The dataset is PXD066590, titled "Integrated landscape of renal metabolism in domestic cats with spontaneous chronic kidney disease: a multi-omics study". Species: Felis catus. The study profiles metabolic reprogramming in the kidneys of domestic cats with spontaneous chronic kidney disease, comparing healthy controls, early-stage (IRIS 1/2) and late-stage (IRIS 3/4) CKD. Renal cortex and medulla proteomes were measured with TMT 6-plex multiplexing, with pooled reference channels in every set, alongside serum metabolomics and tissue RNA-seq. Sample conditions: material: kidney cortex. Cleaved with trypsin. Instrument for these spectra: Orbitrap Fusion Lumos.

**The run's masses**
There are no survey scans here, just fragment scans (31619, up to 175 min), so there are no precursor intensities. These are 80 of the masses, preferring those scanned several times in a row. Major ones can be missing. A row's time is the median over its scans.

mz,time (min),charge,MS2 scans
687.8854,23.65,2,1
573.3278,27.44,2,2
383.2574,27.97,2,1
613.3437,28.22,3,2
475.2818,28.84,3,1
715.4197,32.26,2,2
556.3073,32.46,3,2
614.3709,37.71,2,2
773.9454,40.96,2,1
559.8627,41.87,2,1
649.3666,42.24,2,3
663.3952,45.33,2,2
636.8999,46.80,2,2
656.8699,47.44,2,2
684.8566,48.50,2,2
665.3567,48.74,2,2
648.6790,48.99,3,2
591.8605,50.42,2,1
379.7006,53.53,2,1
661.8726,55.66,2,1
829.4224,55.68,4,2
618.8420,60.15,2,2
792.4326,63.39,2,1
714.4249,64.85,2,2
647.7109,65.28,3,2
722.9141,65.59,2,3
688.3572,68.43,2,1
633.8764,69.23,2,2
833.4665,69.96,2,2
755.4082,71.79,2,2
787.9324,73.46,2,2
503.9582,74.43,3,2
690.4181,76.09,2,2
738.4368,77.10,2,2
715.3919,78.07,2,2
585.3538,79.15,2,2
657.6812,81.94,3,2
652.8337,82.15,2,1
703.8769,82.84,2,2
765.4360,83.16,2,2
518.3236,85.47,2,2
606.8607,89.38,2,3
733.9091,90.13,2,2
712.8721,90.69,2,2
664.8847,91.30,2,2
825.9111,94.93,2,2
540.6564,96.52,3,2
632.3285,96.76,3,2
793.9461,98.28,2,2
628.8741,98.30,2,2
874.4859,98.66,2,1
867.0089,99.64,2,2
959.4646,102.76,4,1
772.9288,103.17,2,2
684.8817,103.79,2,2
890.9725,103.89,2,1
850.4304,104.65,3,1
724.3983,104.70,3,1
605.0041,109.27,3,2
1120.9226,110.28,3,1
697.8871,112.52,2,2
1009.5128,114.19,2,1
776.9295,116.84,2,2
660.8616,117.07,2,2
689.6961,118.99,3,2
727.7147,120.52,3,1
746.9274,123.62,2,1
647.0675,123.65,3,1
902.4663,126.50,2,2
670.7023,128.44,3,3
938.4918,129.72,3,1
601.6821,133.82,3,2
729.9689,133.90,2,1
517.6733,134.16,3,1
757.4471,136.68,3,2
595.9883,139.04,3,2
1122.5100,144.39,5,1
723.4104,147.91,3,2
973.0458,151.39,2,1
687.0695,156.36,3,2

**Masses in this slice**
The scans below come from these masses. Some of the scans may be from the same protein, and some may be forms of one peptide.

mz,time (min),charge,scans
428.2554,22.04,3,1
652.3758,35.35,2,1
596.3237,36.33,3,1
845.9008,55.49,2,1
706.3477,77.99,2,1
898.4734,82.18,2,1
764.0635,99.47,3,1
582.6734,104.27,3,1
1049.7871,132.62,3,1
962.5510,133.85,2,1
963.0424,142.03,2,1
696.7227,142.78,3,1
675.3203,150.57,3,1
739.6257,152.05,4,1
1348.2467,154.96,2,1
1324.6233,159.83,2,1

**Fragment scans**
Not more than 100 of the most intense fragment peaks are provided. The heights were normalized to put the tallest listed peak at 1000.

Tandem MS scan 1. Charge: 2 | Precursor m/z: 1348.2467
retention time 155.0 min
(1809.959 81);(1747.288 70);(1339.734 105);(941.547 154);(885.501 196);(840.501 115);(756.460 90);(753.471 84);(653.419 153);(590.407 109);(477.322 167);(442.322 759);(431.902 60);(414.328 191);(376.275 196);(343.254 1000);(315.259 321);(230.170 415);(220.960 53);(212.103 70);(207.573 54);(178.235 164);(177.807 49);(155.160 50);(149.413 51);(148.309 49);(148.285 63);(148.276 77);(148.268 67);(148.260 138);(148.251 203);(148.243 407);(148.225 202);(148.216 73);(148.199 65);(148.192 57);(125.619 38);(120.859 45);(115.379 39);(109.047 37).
Best match: (+229.16)-LVPNMTPEVVSEQVTSYLTK(+229.16) isolated at M+2
Assignment confidence: 0.98
Also possible: none in contention
Fragment ions:
m/z 376.275: y1
m/z 477.322: y2
m/z 590.407: y3
m/z 753.471: y4
m/z 840.501: y5
m/z 941.547: y6
m/z 343.254: b1
m/z 442.322: b2
m/z 653.419: b4
m/z 885.501: b6
m/z 315.259: a1
m/z 414.328: a2
m/z 212.103: PN internal
m/z 230.170: cleaved tag

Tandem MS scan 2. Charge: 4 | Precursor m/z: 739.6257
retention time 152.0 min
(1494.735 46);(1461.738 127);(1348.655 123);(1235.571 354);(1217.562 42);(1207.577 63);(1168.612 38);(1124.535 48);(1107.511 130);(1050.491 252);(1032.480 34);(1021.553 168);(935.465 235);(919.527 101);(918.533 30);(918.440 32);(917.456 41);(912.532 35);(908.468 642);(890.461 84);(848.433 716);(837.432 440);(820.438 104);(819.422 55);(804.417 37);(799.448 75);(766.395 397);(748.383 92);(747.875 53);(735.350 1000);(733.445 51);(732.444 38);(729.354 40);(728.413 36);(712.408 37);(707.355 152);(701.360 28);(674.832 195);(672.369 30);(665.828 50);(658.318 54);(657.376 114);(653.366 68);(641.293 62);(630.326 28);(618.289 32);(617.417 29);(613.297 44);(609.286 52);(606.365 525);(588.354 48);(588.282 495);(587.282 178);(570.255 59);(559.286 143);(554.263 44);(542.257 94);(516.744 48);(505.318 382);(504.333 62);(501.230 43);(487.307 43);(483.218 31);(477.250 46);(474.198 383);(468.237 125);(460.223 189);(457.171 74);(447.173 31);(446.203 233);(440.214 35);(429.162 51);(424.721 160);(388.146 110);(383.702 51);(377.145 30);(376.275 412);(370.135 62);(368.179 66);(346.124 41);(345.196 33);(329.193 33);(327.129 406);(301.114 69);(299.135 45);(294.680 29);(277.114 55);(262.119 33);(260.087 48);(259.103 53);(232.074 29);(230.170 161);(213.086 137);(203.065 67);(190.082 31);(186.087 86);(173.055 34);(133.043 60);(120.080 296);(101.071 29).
Best match: (+229.16)-DDQFLSDGQLLPDNFIAAC(+57.02)TEK(+229.16)
Assignment confidence: 0.99
Also possible: none in contention
Fragment ions:
m/z 376.275: y1
m/z 505.318: y2
m/z 606.365: y3
m/z 766.395: y4
m/z 383.702: y4++
m/z 837.432: y5
m/z 908.468: y6
m/z 1021.553: y7
m/z 1168.612: y8
m/z 1494.735: y11
m/z 747.875: y11++
m/z 804.417: y12++
m/z 345.196: b1
m/z 460.223: b2
m/z 588.282: b3
m/z 735.350: b4
m/z 848.433: b5
m/z 935.465: b6
m/z 1050.491: b7
m/z 1107.511: b8
m/z 1235.571: b9
m/z 1348.655: b10
m/z 1461.738: b11
m/z 487.307: y2-H2O
m/z 588.354: y3-H2O
m/z 294.680: y3-H2O++
m/z 748.383: y4-H2O
m/z 819.422: y5-H2O
m/z 890.461: y6-H2O
m/z 917.456: b6-H2O
m/z 918.440: b6-NH3
m/z 1032.480: b7-H2O
m/z 1217.562: b9-H2O
m/z 707.355: a4
m/z 820.438: a5
m/z 1207.577: a9
m/z 173.055: DG internal
m/z 186.087: GQ internal
m/z 203.065: SD internal
m/z 213.086: PD internal
m/z 232.074: AC(+57.02) internal
m/z 260.087: SDG internal
m/z 262.119: NF internal
m/z 301.114: DGQ internal
m/z 327.129: PDN internal
m/z 377.145: DNF internal
m/z 388.146: SDGQ internal
m/z 440.214: LPDN internal
m/z 474.198: PDNF internal
m/z 587.282: PDNFI internal
m/z 658.318: PDNFIA internal
m/z 101.071: Q immonium
m/z 120.080: F immonium
m/z 133.043: C(cam) immonium
m/z 230.170: cleaved tag

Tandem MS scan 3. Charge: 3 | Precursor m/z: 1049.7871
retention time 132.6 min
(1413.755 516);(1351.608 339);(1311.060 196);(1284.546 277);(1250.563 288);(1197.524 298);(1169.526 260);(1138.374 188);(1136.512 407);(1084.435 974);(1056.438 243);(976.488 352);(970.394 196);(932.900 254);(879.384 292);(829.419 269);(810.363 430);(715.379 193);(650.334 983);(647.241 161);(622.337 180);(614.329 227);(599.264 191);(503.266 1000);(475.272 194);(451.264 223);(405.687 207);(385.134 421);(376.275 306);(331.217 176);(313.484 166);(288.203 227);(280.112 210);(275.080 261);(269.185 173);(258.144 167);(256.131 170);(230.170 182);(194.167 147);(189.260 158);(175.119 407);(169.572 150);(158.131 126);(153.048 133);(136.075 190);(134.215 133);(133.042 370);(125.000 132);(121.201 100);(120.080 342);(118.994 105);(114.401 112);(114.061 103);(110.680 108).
Best match: (+229.16)-DSAFC(+57.02)C(+57.02)NLSPGDDQTNC(+57.02)FNTYYLR
Assignment confidence: 0.99
Also possible: none in contention
Fragment ions:
m/z 175.119: y1
m/z 288.203: y2
m/z 451.264: y3
m/z 614.329: y4
m/z 715.379: y5
m/z 829.419: y6
m/z 976.488: y7
m/z 1136.512: y8
m/z 1250.563: y9
m/z 1351.608: y10
m/z 503.266: b3
m/z 650.334: b4
m/z 810.363: b5
m/z 970.394: b6
m/z 1084.435: b7
m/z 1197.524: b8
m/z 1284.546: b9
m/z 475.272: a3
m/z 622.337: a4
m/z 1056.438: a7
m/z 1169.526: a8
m/z 275.080: C(+57.02)N internal
m/z 385.134: PGDD internal
m/z 120.080: F immonium
m/z 133.042: C(cam) immonium
m/z 136.075: Y immonium
m/z 230.170: cleaved tag

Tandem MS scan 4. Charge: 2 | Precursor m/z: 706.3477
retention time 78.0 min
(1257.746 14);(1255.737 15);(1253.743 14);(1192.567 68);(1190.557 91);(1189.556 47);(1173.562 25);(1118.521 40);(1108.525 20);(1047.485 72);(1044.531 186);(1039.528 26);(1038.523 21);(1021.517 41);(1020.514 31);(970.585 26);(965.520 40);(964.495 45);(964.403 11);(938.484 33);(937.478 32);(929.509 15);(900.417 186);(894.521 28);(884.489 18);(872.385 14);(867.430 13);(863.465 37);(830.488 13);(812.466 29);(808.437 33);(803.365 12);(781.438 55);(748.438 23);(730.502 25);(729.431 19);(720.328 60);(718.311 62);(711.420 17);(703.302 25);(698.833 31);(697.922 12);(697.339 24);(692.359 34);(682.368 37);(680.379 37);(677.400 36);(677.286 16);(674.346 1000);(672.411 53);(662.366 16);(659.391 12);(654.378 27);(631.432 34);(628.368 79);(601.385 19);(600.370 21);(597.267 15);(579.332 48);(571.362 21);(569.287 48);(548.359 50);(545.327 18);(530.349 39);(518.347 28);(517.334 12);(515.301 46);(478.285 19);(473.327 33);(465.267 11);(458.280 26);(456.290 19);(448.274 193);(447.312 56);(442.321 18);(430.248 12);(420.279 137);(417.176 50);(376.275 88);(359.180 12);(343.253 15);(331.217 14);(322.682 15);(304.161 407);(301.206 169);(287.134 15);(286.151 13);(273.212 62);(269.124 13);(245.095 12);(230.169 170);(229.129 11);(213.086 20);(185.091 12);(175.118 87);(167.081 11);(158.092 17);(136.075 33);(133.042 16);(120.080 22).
Best match: (+229.16)-AFPM(+15.99)PGFDER
Assignment confidence: 0.99
Also possible: none in contention
Fragment ions:
m/z 175.118: y1
m/z 304.161: y2
m/z 720.328: y6
m/z 301.206: b1
m/z 448.274: b2
m/z 545.327: b3
m/z 692.359: b4
m/z 1108.525: b8
m/z 158.092: y1-NH3
m/z 286.151: y2-H2O
m/z 287.134: y2-NH3
m/z 703.302: y6-NH3
m/z 803.365: y7-CH4SO
m/z 900.417: y8-CH4SO
m/z 1047.485: y9-CH4SO
m/z 674.346: b4-H2O
m/z 929.509: b7-CH4SO
m/z 1044.531: b8-CH4SO
m/z 273.212: a1
m/z 420.279: a2
m/z 517.334: a3
m/z 697.339: prec-H2O++
m/z 245.095: PM(+15.99) internal
m/z 417.176: PGFD internal
m/z 120.080: F immonium
m/z 230.169: cleaved tag
Likely interfering peptide: (+229.16)-TFTTQETITNAETAK(+229.16)/3 at m/z 705.38, with y1 376.275, y2 447.312, b2 478.285, y3 548.359, b3 579.332, y4 677.400, b4 680.379, y5 748.438, b5 808.437, b6 937.478, b7 1038.523

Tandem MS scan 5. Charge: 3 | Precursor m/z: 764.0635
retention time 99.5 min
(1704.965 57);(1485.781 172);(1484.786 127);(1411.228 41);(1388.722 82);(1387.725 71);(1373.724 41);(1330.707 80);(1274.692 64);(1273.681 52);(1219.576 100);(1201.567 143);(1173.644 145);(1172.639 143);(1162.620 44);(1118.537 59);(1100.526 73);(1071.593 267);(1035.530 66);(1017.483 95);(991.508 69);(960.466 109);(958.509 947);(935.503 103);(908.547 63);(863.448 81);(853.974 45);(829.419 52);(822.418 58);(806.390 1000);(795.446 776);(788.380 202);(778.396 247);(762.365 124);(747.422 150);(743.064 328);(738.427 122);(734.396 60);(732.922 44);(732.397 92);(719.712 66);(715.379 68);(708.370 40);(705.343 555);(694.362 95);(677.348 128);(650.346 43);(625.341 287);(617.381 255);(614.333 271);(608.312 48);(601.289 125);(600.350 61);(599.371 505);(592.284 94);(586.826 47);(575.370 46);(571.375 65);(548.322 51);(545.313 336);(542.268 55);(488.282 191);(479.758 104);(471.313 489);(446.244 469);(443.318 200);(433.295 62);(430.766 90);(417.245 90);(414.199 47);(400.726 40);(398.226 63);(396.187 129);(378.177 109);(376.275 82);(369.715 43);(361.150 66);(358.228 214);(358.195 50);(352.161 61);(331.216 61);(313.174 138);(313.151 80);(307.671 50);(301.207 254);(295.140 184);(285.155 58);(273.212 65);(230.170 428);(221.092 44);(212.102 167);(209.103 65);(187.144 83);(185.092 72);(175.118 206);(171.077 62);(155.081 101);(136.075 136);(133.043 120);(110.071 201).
Best match: (+229.16)-TDVC(+57.02)TPGGTTIYGLHALER
Assignment confidence: 0.99
Also possible: none in contention
Fragment ions:
m/z 175.118: y1
m/z 417.245: y3
m/z 488.282: y4
m/z 625.341: y5
m/z 313.174: y5++
m/z 738.427: y6
m/z 369.715: y6++
m/z 795.446: y7
m/z 398.226: y7++
m/z 958.509: y8
m/z 479.758: y8++
m/z 1071.593: y9
m/z 1172.639: y10
m/z 586.826: y10++
m/z 1273.681: y11
m/z 1330.707: y12
m/z 1387.725: y13
m/z 694.362: y13++
m/z 1484.786: y14
m/z 331.216: b1
m/z 446.244: b2
m/z 545.313: b3
m/z 705.343: b4
m/z 806.390: b5
m/z 960.466: b7
m/z 1017.483: b8
m/z 1118.537: b9
m/z 1219.576: b10
m/z 608.312: y5-NH3
m/z 788.380: b5-H2O
m/z 1100.526: b9-H2O
m/z 1201.567: b10-H2O
m/z 677.348: a4
m/z 778.396: a5
m/z 155.081: PG internal
m/z 209.103: HA internal
m/z 212.102: PGG internal
m/z 221.092: YG internal
m/z 313.151: TPGG internal
m/z 414.199: PGGTT internal
m/z 110.071: H immonium
m/z 133.043: C(cam) immonium
m/z 136.075: Y immonium
m/z 230.170: cleaved tag
m/z 1173.644: y10 iso1
m/z 1274.692: y11 iso1
m/z 1388.722: y13 iso1
m/z 1485.781: y14 iso1

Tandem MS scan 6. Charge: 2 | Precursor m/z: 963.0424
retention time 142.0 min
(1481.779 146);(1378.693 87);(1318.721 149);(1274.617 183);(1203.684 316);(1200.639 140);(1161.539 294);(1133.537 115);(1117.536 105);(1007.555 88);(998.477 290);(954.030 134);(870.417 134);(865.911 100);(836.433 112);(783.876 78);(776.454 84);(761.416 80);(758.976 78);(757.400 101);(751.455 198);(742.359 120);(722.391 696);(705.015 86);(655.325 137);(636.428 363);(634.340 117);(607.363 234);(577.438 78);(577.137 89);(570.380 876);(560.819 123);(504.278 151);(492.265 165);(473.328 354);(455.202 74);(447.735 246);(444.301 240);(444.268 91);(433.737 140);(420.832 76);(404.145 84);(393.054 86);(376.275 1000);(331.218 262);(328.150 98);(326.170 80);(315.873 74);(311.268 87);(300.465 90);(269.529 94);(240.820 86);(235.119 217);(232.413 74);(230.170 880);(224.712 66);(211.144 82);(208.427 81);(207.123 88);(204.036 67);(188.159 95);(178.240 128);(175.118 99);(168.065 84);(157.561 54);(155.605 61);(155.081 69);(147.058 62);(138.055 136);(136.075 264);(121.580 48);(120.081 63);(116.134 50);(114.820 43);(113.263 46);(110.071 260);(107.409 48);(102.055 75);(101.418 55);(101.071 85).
Best match: (+229.16)-TLYN(+0.98)NQPIDFLK(+229.16)
Assignment confidence: 0.99
Also possible: none in contention
Fragment ions:
m/z 376.275: y1
m/z 636.428: y3
m/z 751.455: y4
m/z 1203.684: y8
m/z 1318.721: y9
m/z 1481.779: y10
m/z 331.218: b1
m/z 444.301: b2
m/z 607.363: b3
m/z 722.391: b4
m/z 836.433: b5
m/z 954.030: prec-H2O++
m/z 326.170: PID internal
m/z 101.071: Q immonium
m/z 120.081: F immonium
m/z 136.075: Y immonium
m/z 230.170: cleaved tag

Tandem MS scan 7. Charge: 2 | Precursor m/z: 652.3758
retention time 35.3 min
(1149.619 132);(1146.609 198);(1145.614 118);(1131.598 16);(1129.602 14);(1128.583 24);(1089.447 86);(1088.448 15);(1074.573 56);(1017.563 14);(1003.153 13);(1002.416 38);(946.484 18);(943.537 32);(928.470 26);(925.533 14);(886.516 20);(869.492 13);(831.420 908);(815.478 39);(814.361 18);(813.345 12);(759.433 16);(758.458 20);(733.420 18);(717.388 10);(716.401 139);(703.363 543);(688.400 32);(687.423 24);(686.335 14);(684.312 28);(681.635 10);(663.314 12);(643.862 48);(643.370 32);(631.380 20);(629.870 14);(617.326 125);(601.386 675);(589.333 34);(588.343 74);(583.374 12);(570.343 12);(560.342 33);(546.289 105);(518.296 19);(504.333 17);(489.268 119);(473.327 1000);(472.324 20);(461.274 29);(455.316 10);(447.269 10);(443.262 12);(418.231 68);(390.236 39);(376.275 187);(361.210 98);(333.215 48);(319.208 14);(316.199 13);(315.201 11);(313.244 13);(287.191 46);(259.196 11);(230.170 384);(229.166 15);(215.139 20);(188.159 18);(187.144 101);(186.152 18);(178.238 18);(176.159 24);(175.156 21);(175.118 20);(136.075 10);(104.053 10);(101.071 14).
Best match: (+229.16)-GMQAVDPK(+229.16)
Assignment confidence: 0.99
Also possible: none in contention
Fragment ions:
m/z 376.275: y1
m/z 473.327: y2
m/z 687.423: y4
m/z 758.458: y5
m/z 886.516: y6
m/z 1017.563: y7
m/z 287.191: b1
m/z 418.231: b2
m/z 546.289: b3
m/z 617.326: b4
m/z 716.401: b5
m/z 831.420: b6
m/z 928.470: b7
m/z 455.316: y2-H2O
m/z 570.343: y3-H2O
m/z 869.492: y6-NH3
m/z 259.196: a1
m/z 390.236: a2
m/z 518.296: a3
m/z 589.333: a4
m/z 688.400: a5
m/z 643.370: prec-H2O++
m/z 643.862: prec-NH3++
m/z 101.071: Q immonium
m/z 104.053: M immonium
m/z 230.170: cleaved tag

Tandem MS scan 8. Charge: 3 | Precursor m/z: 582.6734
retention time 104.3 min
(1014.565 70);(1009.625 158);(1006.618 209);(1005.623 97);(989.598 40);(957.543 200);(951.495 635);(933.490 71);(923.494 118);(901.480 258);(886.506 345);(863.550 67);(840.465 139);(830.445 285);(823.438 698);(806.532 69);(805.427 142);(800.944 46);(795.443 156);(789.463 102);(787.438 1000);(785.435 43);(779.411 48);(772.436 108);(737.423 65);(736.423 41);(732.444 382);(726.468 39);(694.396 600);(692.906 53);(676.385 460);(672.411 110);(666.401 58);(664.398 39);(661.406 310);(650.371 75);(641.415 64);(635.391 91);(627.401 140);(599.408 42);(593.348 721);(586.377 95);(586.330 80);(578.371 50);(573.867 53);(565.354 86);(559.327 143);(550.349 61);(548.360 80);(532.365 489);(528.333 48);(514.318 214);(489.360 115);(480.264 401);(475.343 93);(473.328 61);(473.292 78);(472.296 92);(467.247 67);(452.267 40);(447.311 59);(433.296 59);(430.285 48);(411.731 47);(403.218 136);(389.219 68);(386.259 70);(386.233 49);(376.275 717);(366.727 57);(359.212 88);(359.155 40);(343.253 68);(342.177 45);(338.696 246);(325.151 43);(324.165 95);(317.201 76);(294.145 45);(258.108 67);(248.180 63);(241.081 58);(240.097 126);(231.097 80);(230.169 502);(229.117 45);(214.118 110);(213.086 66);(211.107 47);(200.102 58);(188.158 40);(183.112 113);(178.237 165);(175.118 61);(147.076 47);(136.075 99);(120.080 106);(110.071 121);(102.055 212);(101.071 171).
Best match: (+229.16)-Q(+0.98)LGGSVELADIGK(+229.16)
Assignment confidence: 0.90
Also possible: none in contention
Fragment ions:
m/z 376.275: y1
m/z 433.296: y2
m/z 661.406: y4
m/z 732.444: y5
m/z 366.727: y5++
m/z 694.396: y12++
m/z 359.212: b1
m/z 472.296: b2
m/z 772.436: b6
m/z 901.480: b7
m/z 1014.565: b8
m/z 957.543: y7-NH3
m/z 102.055: E immonium
m/z 230.169: cleaved tag
Likely interfering peptide: (+229.16)-LSEIDVAQEGVK(+229.16)/3 at m/z 582.67, with b2 430.285, y2 475.343, y3 532.365, b3 559.327, b4 672.411, b5 787.438, y5 789.463, b6 886.506

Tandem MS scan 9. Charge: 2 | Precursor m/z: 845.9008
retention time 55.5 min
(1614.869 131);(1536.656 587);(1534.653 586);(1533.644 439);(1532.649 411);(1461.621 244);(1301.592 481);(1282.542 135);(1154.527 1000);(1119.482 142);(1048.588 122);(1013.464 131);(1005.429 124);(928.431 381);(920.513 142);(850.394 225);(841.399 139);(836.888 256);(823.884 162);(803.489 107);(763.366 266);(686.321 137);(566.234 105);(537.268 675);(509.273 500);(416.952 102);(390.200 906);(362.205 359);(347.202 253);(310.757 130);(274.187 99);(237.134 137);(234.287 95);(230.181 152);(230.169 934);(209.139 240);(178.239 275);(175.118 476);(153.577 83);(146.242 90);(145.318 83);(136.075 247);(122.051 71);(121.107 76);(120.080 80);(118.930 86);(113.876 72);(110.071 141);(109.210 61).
Best match: (+229.16)-C(+57.02)FPESYTTEATR
Assignment confidence: 0.99
Also possible: none in contention
Fragment ions:
m/z 175.118: y1
m/z 347.202: y3
m/z 841.399: y7
m/z 928.431: y8
m/z 1154.527: y10
m/z 1301.592: y11
m/z 390.200: b1
m/z 537.268: b2
m/z 763.366: b4
m/z 850.394: b5
m/z 1013.464: b6
m/z 362.205: a1
m/z 509.273: a2
m/z 836.888: prec-H2O++
m/z 120.080: F immonium
m/z 136.075: Y immonium
m/z 230.169: cleaved tag

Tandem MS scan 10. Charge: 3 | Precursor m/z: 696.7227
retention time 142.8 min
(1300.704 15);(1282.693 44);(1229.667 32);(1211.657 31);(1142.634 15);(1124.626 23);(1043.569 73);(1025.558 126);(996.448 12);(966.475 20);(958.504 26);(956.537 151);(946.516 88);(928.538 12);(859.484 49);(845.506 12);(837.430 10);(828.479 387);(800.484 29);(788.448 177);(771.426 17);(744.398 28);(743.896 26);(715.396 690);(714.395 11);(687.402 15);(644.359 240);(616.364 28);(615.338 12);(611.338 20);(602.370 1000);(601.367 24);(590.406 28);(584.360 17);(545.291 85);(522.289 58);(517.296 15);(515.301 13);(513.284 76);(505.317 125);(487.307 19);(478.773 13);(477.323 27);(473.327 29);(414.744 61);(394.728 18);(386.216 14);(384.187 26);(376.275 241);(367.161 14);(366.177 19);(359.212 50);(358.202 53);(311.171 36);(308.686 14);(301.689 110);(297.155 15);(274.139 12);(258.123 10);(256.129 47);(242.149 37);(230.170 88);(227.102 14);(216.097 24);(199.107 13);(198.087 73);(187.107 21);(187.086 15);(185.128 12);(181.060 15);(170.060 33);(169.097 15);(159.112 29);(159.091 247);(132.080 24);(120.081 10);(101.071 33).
Best match: (+229.16)-EWVAIQSVSAWPEK(+229.16)
Assignment confidence: 0.99
Also possible: none in contention
Fragment ions:
m/z 376.275: y1
m/z 505.317: y2
m/z 602.370: y3
m/z 301.689: y3++
m/z 788.448: y4
m/z 394.728: y4++
m/z 859.484: y5
m/z 946.516: y6
m/z 359.212: b1
m/z 545.291: b2
m/z 644.359: b3
m/z 715.396: b4
m/z 828.479: b5
m/z 956.537: b6
m/z 1043.569: b7
m/z 1142.634: b8
m/z 1229.667: b9
m/z 1300.704: b10
m/z 487.307: y2-H2O
m/z 584.360: y3-H2O
m/z 771.426: y4-NH3
m/z 386.216: y4-NH3++
m/z 714.395: y11-NH3++
m/z 1025.558: b7-H2O
m/z 1124.626: b8-H2O
m/z 1211.657: b9-H2O
m/z 1282.693: b10-H2O
m/z 517.296: a2
m/z 616.364: a3
m/z 687.402: a4
m/z 800.484: a5
m/z 928.538: a6
m/z 159.112: SV-CO internal
m/z 169.097: SV-H2O internal
m/z 185.128: AI internal
m/z 187.107: SV internal
m/z 198.087: QS-H2O internal
m/z 199.107: PE-CO internal
m/z 216.097: QS internal
m/z 227.102: PE internal
m/z 242.149: IQ internal
m/z 256.129: SVS-H2O internal
m/z 258.123: AW internal
m/z 274.139: SVS internal
m/z 101.071: Q immonium
m/z 159.091: W immonium
m/z 230.170: cleaved tag

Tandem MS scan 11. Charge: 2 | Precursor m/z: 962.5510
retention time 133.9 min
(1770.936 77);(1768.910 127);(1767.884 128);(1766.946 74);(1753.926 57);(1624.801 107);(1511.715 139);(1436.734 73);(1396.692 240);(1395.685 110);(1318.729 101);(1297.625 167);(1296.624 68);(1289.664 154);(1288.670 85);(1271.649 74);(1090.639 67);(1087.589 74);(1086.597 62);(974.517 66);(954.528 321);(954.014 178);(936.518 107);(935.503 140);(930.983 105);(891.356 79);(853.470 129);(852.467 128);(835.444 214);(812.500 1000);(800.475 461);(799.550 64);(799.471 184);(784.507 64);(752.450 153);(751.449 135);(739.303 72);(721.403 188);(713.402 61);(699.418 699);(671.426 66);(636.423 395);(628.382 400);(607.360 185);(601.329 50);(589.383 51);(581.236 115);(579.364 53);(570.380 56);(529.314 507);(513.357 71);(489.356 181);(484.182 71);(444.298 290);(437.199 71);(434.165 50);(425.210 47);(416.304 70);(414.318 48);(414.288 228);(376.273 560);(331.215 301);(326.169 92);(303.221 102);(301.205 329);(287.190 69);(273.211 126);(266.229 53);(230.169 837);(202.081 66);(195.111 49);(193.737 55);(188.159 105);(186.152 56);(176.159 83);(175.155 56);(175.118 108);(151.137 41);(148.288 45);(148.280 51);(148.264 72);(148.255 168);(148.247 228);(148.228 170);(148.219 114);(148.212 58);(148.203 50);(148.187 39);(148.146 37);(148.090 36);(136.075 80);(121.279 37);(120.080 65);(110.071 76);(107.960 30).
Against scan 6, the neutral mass is about 0.98 Da lighter. Recurring here: scan 6's b1, b2, b3, y1, y3 and y4. Moved by the same mass: that scan's b4 to 721.403, b5 to 835.444.
Best match: (+229.16)-TLYNNQPIDFLK(+229.16)
Assignment confidence: 0.99
Also possible: none in contention
Fragment ions:
m/z 376.273: y1
m/z 489.356: y2
m/z 636.423: y3
m/z 751.449: y4
m/z 331.215: b1
m/z 444.298: b2
m/z 607.360: b3
m/z 721.403: b4
m/z 835.444: b5
m/z 1288.670: b9
m/z 303.221: a1
m/z 416.304: a2
m/z 579.364: a3
m/z 326.169: PID internal
m/z 120.080: F immonium
m/z 136.075: Y immonium
m/z 230.169: cleaved tag

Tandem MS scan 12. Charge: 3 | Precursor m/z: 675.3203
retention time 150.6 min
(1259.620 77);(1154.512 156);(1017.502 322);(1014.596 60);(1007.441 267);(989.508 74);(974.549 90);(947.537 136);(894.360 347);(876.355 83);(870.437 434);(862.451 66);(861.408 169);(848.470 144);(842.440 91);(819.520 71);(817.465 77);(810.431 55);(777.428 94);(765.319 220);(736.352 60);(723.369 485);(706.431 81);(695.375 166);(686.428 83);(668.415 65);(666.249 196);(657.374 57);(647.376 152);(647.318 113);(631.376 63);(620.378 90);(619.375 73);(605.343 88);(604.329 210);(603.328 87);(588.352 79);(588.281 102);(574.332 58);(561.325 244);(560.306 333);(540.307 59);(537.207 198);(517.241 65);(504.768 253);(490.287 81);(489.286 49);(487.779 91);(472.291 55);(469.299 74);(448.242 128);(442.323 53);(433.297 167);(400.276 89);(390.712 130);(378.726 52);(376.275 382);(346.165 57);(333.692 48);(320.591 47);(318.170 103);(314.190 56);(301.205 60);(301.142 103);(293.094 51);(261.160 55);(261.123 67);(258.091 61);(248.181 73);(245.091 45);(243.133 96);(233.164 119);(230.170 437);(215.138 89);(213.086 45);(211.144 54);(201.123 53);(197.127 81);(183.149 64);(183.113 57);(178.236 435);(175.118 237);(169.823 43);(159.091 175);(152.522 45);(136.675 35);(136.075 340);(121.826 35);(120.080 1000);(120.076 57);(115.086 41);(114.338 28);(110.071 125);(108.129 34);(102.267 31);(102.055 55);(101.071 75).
Best match: (+229.16)-GIC(+57.02)YFFIEVEC(+57.02)SDR
Assignment confidence: 0.99
Also possible: none in contention
Fragment ions:
m/z 175.118: y1
m/z 537.207: y4
m/z 666.249: y5
m/z 765.319: y6
m/z 894.360: y7
m/z 1007.441: y8
m/z 1154.512: y9
m/z 400.276: b2
m/z 560.306: b3
m/z 723.369: b4
m/z 870.437: b5
m/z 1017.502: b6
m/z 1259.620: b8
m/z 876.355: y7-H2O
m/z 695.375: a4
m/z 842.440: a5
m/z 989.508: a6
m/z 102.055: E immonium
m/z 120.080: F immonium
m/z 136.075: Y immonium
m/z 230.170: cleaved tag

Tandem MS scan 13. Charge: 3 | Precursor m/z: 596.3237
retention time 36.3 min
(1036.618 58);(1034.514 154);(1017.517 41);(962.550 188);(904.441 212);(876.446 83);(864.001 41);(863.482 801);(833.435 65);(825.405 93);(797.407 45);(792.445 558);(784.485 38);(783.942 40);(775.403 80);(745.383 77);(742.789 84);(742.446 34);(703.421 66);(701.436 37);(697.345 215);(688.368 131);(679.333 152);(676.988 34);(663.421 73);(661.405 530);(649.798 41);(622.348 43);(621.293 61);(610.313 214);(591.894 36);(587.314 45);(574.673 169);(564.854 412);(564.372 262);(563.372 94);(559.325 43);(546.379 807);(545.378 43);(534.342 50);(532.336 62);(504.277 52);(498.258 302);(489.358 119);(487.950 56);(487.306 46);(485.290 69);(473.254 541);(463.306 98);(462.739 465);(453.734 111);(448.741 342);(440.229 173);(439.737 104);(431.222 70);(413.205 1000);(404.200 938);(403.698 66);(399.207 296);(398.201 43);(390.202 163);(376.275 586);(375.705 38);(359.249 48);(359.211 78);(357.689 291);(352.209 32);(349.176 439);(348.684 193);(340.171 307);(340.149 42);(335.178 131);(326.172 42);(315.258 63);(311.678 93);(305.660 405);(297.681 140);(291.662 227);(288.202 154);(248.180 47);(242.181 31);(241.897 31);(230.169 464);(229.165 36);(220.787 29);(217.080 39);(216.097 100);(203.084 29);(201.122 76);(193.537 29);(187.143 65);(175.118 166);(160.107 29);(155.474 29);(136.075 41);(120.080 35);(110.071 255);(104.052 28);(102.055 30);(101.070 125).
Best match: (+229.16)-AGDHSQVAMN(+0.98)GLK(+229.16)
Assignment confidence: 0.99
Also possible: none in contention
Fragment ions:
m/z 376.275: y1
m/z 489.358: y2
m/z 546.379: y3
m/z 661.405: y4
m/z 792.445: y5
m/z 863.482: y6
m/z 962.550: y7
m/z 473.254: b3
m/z 610.313: b4
m/z 305.660: b4++
m/z 697.345: b5
m/z 349.176: b5++
m/z 825.405: b6
m/z 413.205: b6++
m/z 462.739: b7++
m/z 498.258: b8++
m/z 621.293: b10++
m/z 649.798: b11++
m/z 359.249: y1-NH3
m/z 679.333: b5-H2O
m/z 340.171: b5-H2O++
m/z 404.200: b6-H2O++
m/z 453.734: b7-H2O++
m/z 797.407: a6
m/z 203.084: AM internal
m/z 216.097: SQ internal
m/z 101.070: Q immonium
m/z 104.052: M immonium
m/z 110.071: H immonium
m/z 230.169: cleaved tag

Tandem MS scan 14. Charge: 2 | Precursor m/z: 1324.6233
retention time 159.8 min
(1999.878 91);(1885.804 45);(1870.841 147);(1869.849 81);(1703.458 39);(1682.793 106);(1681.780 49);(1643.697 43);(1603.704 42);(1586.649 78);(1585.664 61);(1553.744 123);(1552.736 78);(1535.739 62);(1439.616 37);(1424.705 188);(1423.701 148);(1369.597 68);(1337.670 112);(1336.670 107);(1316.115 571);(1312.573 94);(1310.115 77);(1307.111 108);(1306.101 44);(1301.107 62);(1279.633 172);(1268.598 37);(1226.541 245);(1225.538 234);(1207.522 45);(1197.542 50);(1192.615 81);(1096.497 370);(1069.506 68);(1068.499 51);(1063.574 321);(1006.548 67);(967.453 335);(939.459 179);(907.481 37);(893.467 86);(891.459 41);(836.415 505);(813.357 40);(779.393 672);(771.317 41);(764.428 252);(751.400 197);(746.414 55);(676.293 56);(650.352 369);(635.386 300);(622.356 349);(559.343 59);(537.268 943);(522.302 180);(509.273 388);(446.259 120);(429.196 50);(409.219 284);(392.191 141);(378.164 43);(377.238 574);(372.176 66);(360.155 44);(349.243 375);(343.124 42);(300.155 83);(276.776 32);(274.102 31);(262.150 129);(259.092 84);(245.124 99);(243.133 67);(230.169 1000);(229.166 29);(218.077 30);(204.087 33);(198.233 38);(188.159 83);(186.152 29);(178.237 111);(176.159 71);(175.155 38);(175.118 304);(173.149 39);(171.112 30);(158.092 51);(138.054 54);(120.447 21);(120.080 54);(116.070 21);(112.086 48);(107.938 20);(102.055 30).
Best match: (+229.16)-FC(+57.02)LEGMEESGSEGLEELIFSR
Assignment confidence: 0.99
Also possible: none in contention
Fragment ions:
m/z 175.118: y1
m/z 262.150: y2
m/z 409.219: y3
m/z 522.302: y4
m/z 635.386: y5
m/z 764.428: y6
m/z 893.467: y7
m/z 1006.548: y8
m/z 1063.574: y9
m/z 1192.615: y10
m/z 1336.670: y12
m/z 1423.701: y13
m/z 1552.736: y14
m/z 1681.780: y15
m/z 1869.849: y17
m/z 377.238: b1
m/z 537.268: b2
m/z 650.352: b3
m/z 779.393: b4
m/z 836.415: b5
m/z 967.453: b6
m/z 1096.497: b7
m/z 1225.538: b8
m/z 1312.573: b9
m/z 1369.597: b10
m/z 1585.664: b12
m/z 158.092: y1-NH3
m/z 245.124: y2-NH3
m/z 392.191: y3-NH3
m/z 746.414: y6-H2O
m/z 1207.522: b8-H2O
m/z 349.243: a1
m/z 509.273: a2
m/z 622.356: a3
m/z 751.400: a4
m/z 939.459: a6
m/z 1068.499: a7
m/z 1197.542: a8
m/z 1316.115: prec-NH3++
m/z 171.112: GL internal
m/z 243.133: LE internal
m/z 259.092: EE internal
m/z 274.102: ESG internal
m/z 300.155: LEG internal
m/z 372.176: LEE internal
m/z 429.196: EGLE internal
m/z 102.055: E immonium
m/z 112.086: R-NH3 immonium
m/z 120.080: F immonium
m/z 230.169: cleaved tag
m/z 1226.541: b8 iso1
m/z 1337.670: y12 iso1
m/z 1424.705: y13 iso1
m/z 1553.744: y14 iso1
m/z 1870.841: y17 iso1

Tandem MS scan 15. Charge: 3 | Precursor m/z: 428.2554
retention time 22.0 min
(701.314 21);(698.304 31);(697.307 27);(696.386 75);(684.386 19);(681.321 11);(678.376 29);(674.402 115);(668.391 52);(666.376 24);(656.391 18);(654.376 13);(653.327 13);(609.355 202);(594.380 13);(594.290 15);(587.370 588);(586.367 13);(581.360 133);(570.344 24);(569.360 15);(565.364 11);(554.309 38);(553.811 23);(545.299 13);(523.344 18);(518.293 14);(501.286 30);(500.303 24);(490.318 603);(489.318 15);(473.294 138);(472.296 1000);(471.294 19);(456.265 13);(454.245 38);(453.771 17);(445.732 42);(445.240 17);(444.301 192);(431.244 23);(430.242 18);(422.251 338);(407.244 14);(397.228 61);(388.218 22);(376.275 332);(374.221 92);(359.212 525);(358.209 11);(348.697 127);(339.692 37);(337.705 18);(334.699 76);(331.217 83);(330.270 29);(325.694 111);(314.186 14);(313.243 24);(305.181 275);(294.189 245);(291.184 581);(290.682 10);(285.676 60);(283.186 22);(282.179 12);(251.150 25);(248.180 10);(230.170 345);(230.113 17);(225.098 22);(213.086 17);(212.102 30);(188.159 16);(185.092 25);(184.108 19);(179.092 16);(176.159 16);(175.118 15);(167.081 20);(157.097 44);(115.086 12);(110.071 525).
Best match: (+229.16)-ELHSPNK(+229.16)
Assignment confidence: 0.98
Also possible: none in contention
Fragment ions:
m/z 376.275: y1
m/z 490.318: y2
m/z 587.370: y3
m/z 294.189: y3++
m/z 674.402: y4
m/z 337.705: y4++
m/z 359.212: b1
m/z 472.296: b2
m/z 609.355: b3
m/z 305.181: b3++
m/z 696.386: b4
m/z 348.697: b4++
m/z 454.245: b6++
m/z 473.294: y2-NH3
m/z 569.360: y3-H2O
m/z 570.344: y3-NH3
m/z 285.676: y3-NH3++
m/z 656.391: y4-H2O
m/z 453.771: y6-H2O++
m/z 678.376: b4-H2O
m/z 339.692: b4-H2O++
m/z 388.218: b5-H2O++
m/z 445.240: b6-H2O++
m/z 445.732: b6-NH3++
m/z 331.217: a1
m/z 444.301: a2
m/z 581.360: a3
m/z 668.391: a4
m/z 422.251: prec-H2O+++
m/z 157.097: SP-CO internal
m/z 167.081: SP-H2O internal
m/z 184.108: PN-CO internal
m/z 185.092: SP internal
m/z 212.102: PN internal
m/z 225.098: HS internal
m/z 251.150: LH internal
m/z 110.071: H immonium
m/z 230.170: cleaved tag

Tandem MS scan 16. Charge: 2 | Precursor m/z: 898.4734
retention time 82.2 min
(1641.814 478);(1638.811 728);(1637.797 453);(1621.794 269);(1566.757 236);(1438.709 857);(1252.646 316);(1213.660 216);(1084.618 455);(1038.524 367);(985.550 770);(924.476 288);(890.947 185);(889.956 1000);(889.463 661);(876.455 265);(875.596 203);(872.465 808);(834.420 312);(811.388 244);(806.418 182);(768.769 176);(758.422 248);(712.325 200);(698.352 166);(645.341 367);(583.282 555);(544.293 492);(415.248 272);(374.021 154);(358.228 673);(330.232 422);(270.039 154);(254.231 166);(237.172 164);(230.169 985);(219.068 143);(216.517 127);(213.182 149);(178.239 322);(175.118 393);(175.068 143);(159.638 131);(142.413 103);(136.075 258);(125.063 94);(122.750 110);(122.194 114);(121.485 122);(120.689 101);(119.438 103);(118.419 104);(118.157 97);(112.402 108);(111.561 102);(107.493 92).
Best match: (+229.16)-QGETLNLVETGYSR
Assignment confidence: 0.99
Also possible: none in contention
Fragment ions:
m/z 175.118: y1
m/z 583.282: y5
m/z 712.325: y6
m/z 811.388: y7
m/z 924.476: y8
m/z 1038.524: y9
m/z 1252.646: y11
m/z 1438.709: y13
m/z 358.228: b1
m/z 415.248: b2
m/z 544.293: b3
m/z 645.341: b4
m/z 758.422: b5
m/z 872.465: b6
m/z 985.550: b7
m/z 1084.618: b8
m/z 1213.660: b9
m/z 330.232: a1
m/z 889.463: prec-H2O++
m/z 889.956: prec-NH3++
m/z 136.075: Y immonium
m/z 230.169: cleaved tag

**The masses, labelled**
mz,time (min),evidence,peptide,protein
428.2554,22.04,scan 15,(+229.16)-ELHSPNK(+229.16),CNDP2
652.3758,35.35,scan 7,(+229.16)-GMQAVDPK(+229.16),SHMT2
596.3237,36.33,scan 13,(+229.16)-AGDHSQVAMN(+0.98)GLK(+229.16),GPT
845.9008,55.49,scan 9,(+229.16)-C(+57.02)FPESYTTEATR,BLMH
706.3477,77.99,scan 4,(+229.16)-AFPM(+15.99)PGFDER,SHMT2
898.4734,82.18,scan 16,(+229.16)-QGETLNLVETGYSR,ECM1
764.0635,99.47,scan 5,(+229.16)-TDVC(+57.02)TPGGTTIYGLHALER,PYCR3
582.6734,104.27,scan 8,(+229.16)-Q(+0.98)LGGSVELADIGK(+229.16),CNDP2
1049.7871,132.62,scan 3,(+229.16)-DSAFC(+57.02)C(+57.02)NLSPGDDQTNC(+57.02)FNTYYLR,ECM1
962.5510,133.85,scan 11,(+229.16)-TLYNNQPIDFLK(+229.16),BLMH
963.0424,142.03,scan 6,(+229.16)-TLYN(+0.98)NQPIDFLK(+229.16),BLMH
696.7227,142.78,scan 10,(+229.16)-EWVAIQSVSAWPEK(+229.16),CNDP2
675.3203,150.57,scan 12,(+229.16)-GIC(+57.02)YFFIEVEC(+57.02)SDR,CNDP2
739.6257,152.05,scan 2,(+229.16)-DDQFLSDGQLLPDNFIAAC(+57.02)TEK(+229.16),ESD
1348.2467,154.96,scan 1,(+229.16)-LVPNMTPEVVSEQVTSYLTK(+229.16) isolated at M+2,CNDP2
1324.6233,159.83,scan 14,(+229.16)-FC(+57.02)LEGMEESGSEGLEELIFSR,CNDP2

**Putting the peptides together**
- Scans 1, 8, 10, 12, 14 and 15: 6 peptides of Cytosolic non-specific dipeptidase (CNDP2, A0ABI7X4T6). These scans cover residues 24-37, 54-66, 160-180, 212-225, 344-363 and 367-373 of its 475 residues.
- Scans 3 and 16: 2 peptides of Extracellular matrix protein 1 (ECM1, A0ABI7ZTE5). These scans cover residues 194-207 and 470-493 of its 528 residues.
- Scans 4 and 7: 2 peptides of Serine hydroxymethyltransferase (SHMT2, A0ABI7YGU1). These scans cover residues 623-630 and 823-832 of its 832 residues.
- Scans 6, 9 and 11: 2 peptides of Bleomycin hydrolase (BLMH, A0ABI8A9U7). These scans cover residues 164-175 and 298-309 of its 445 residues.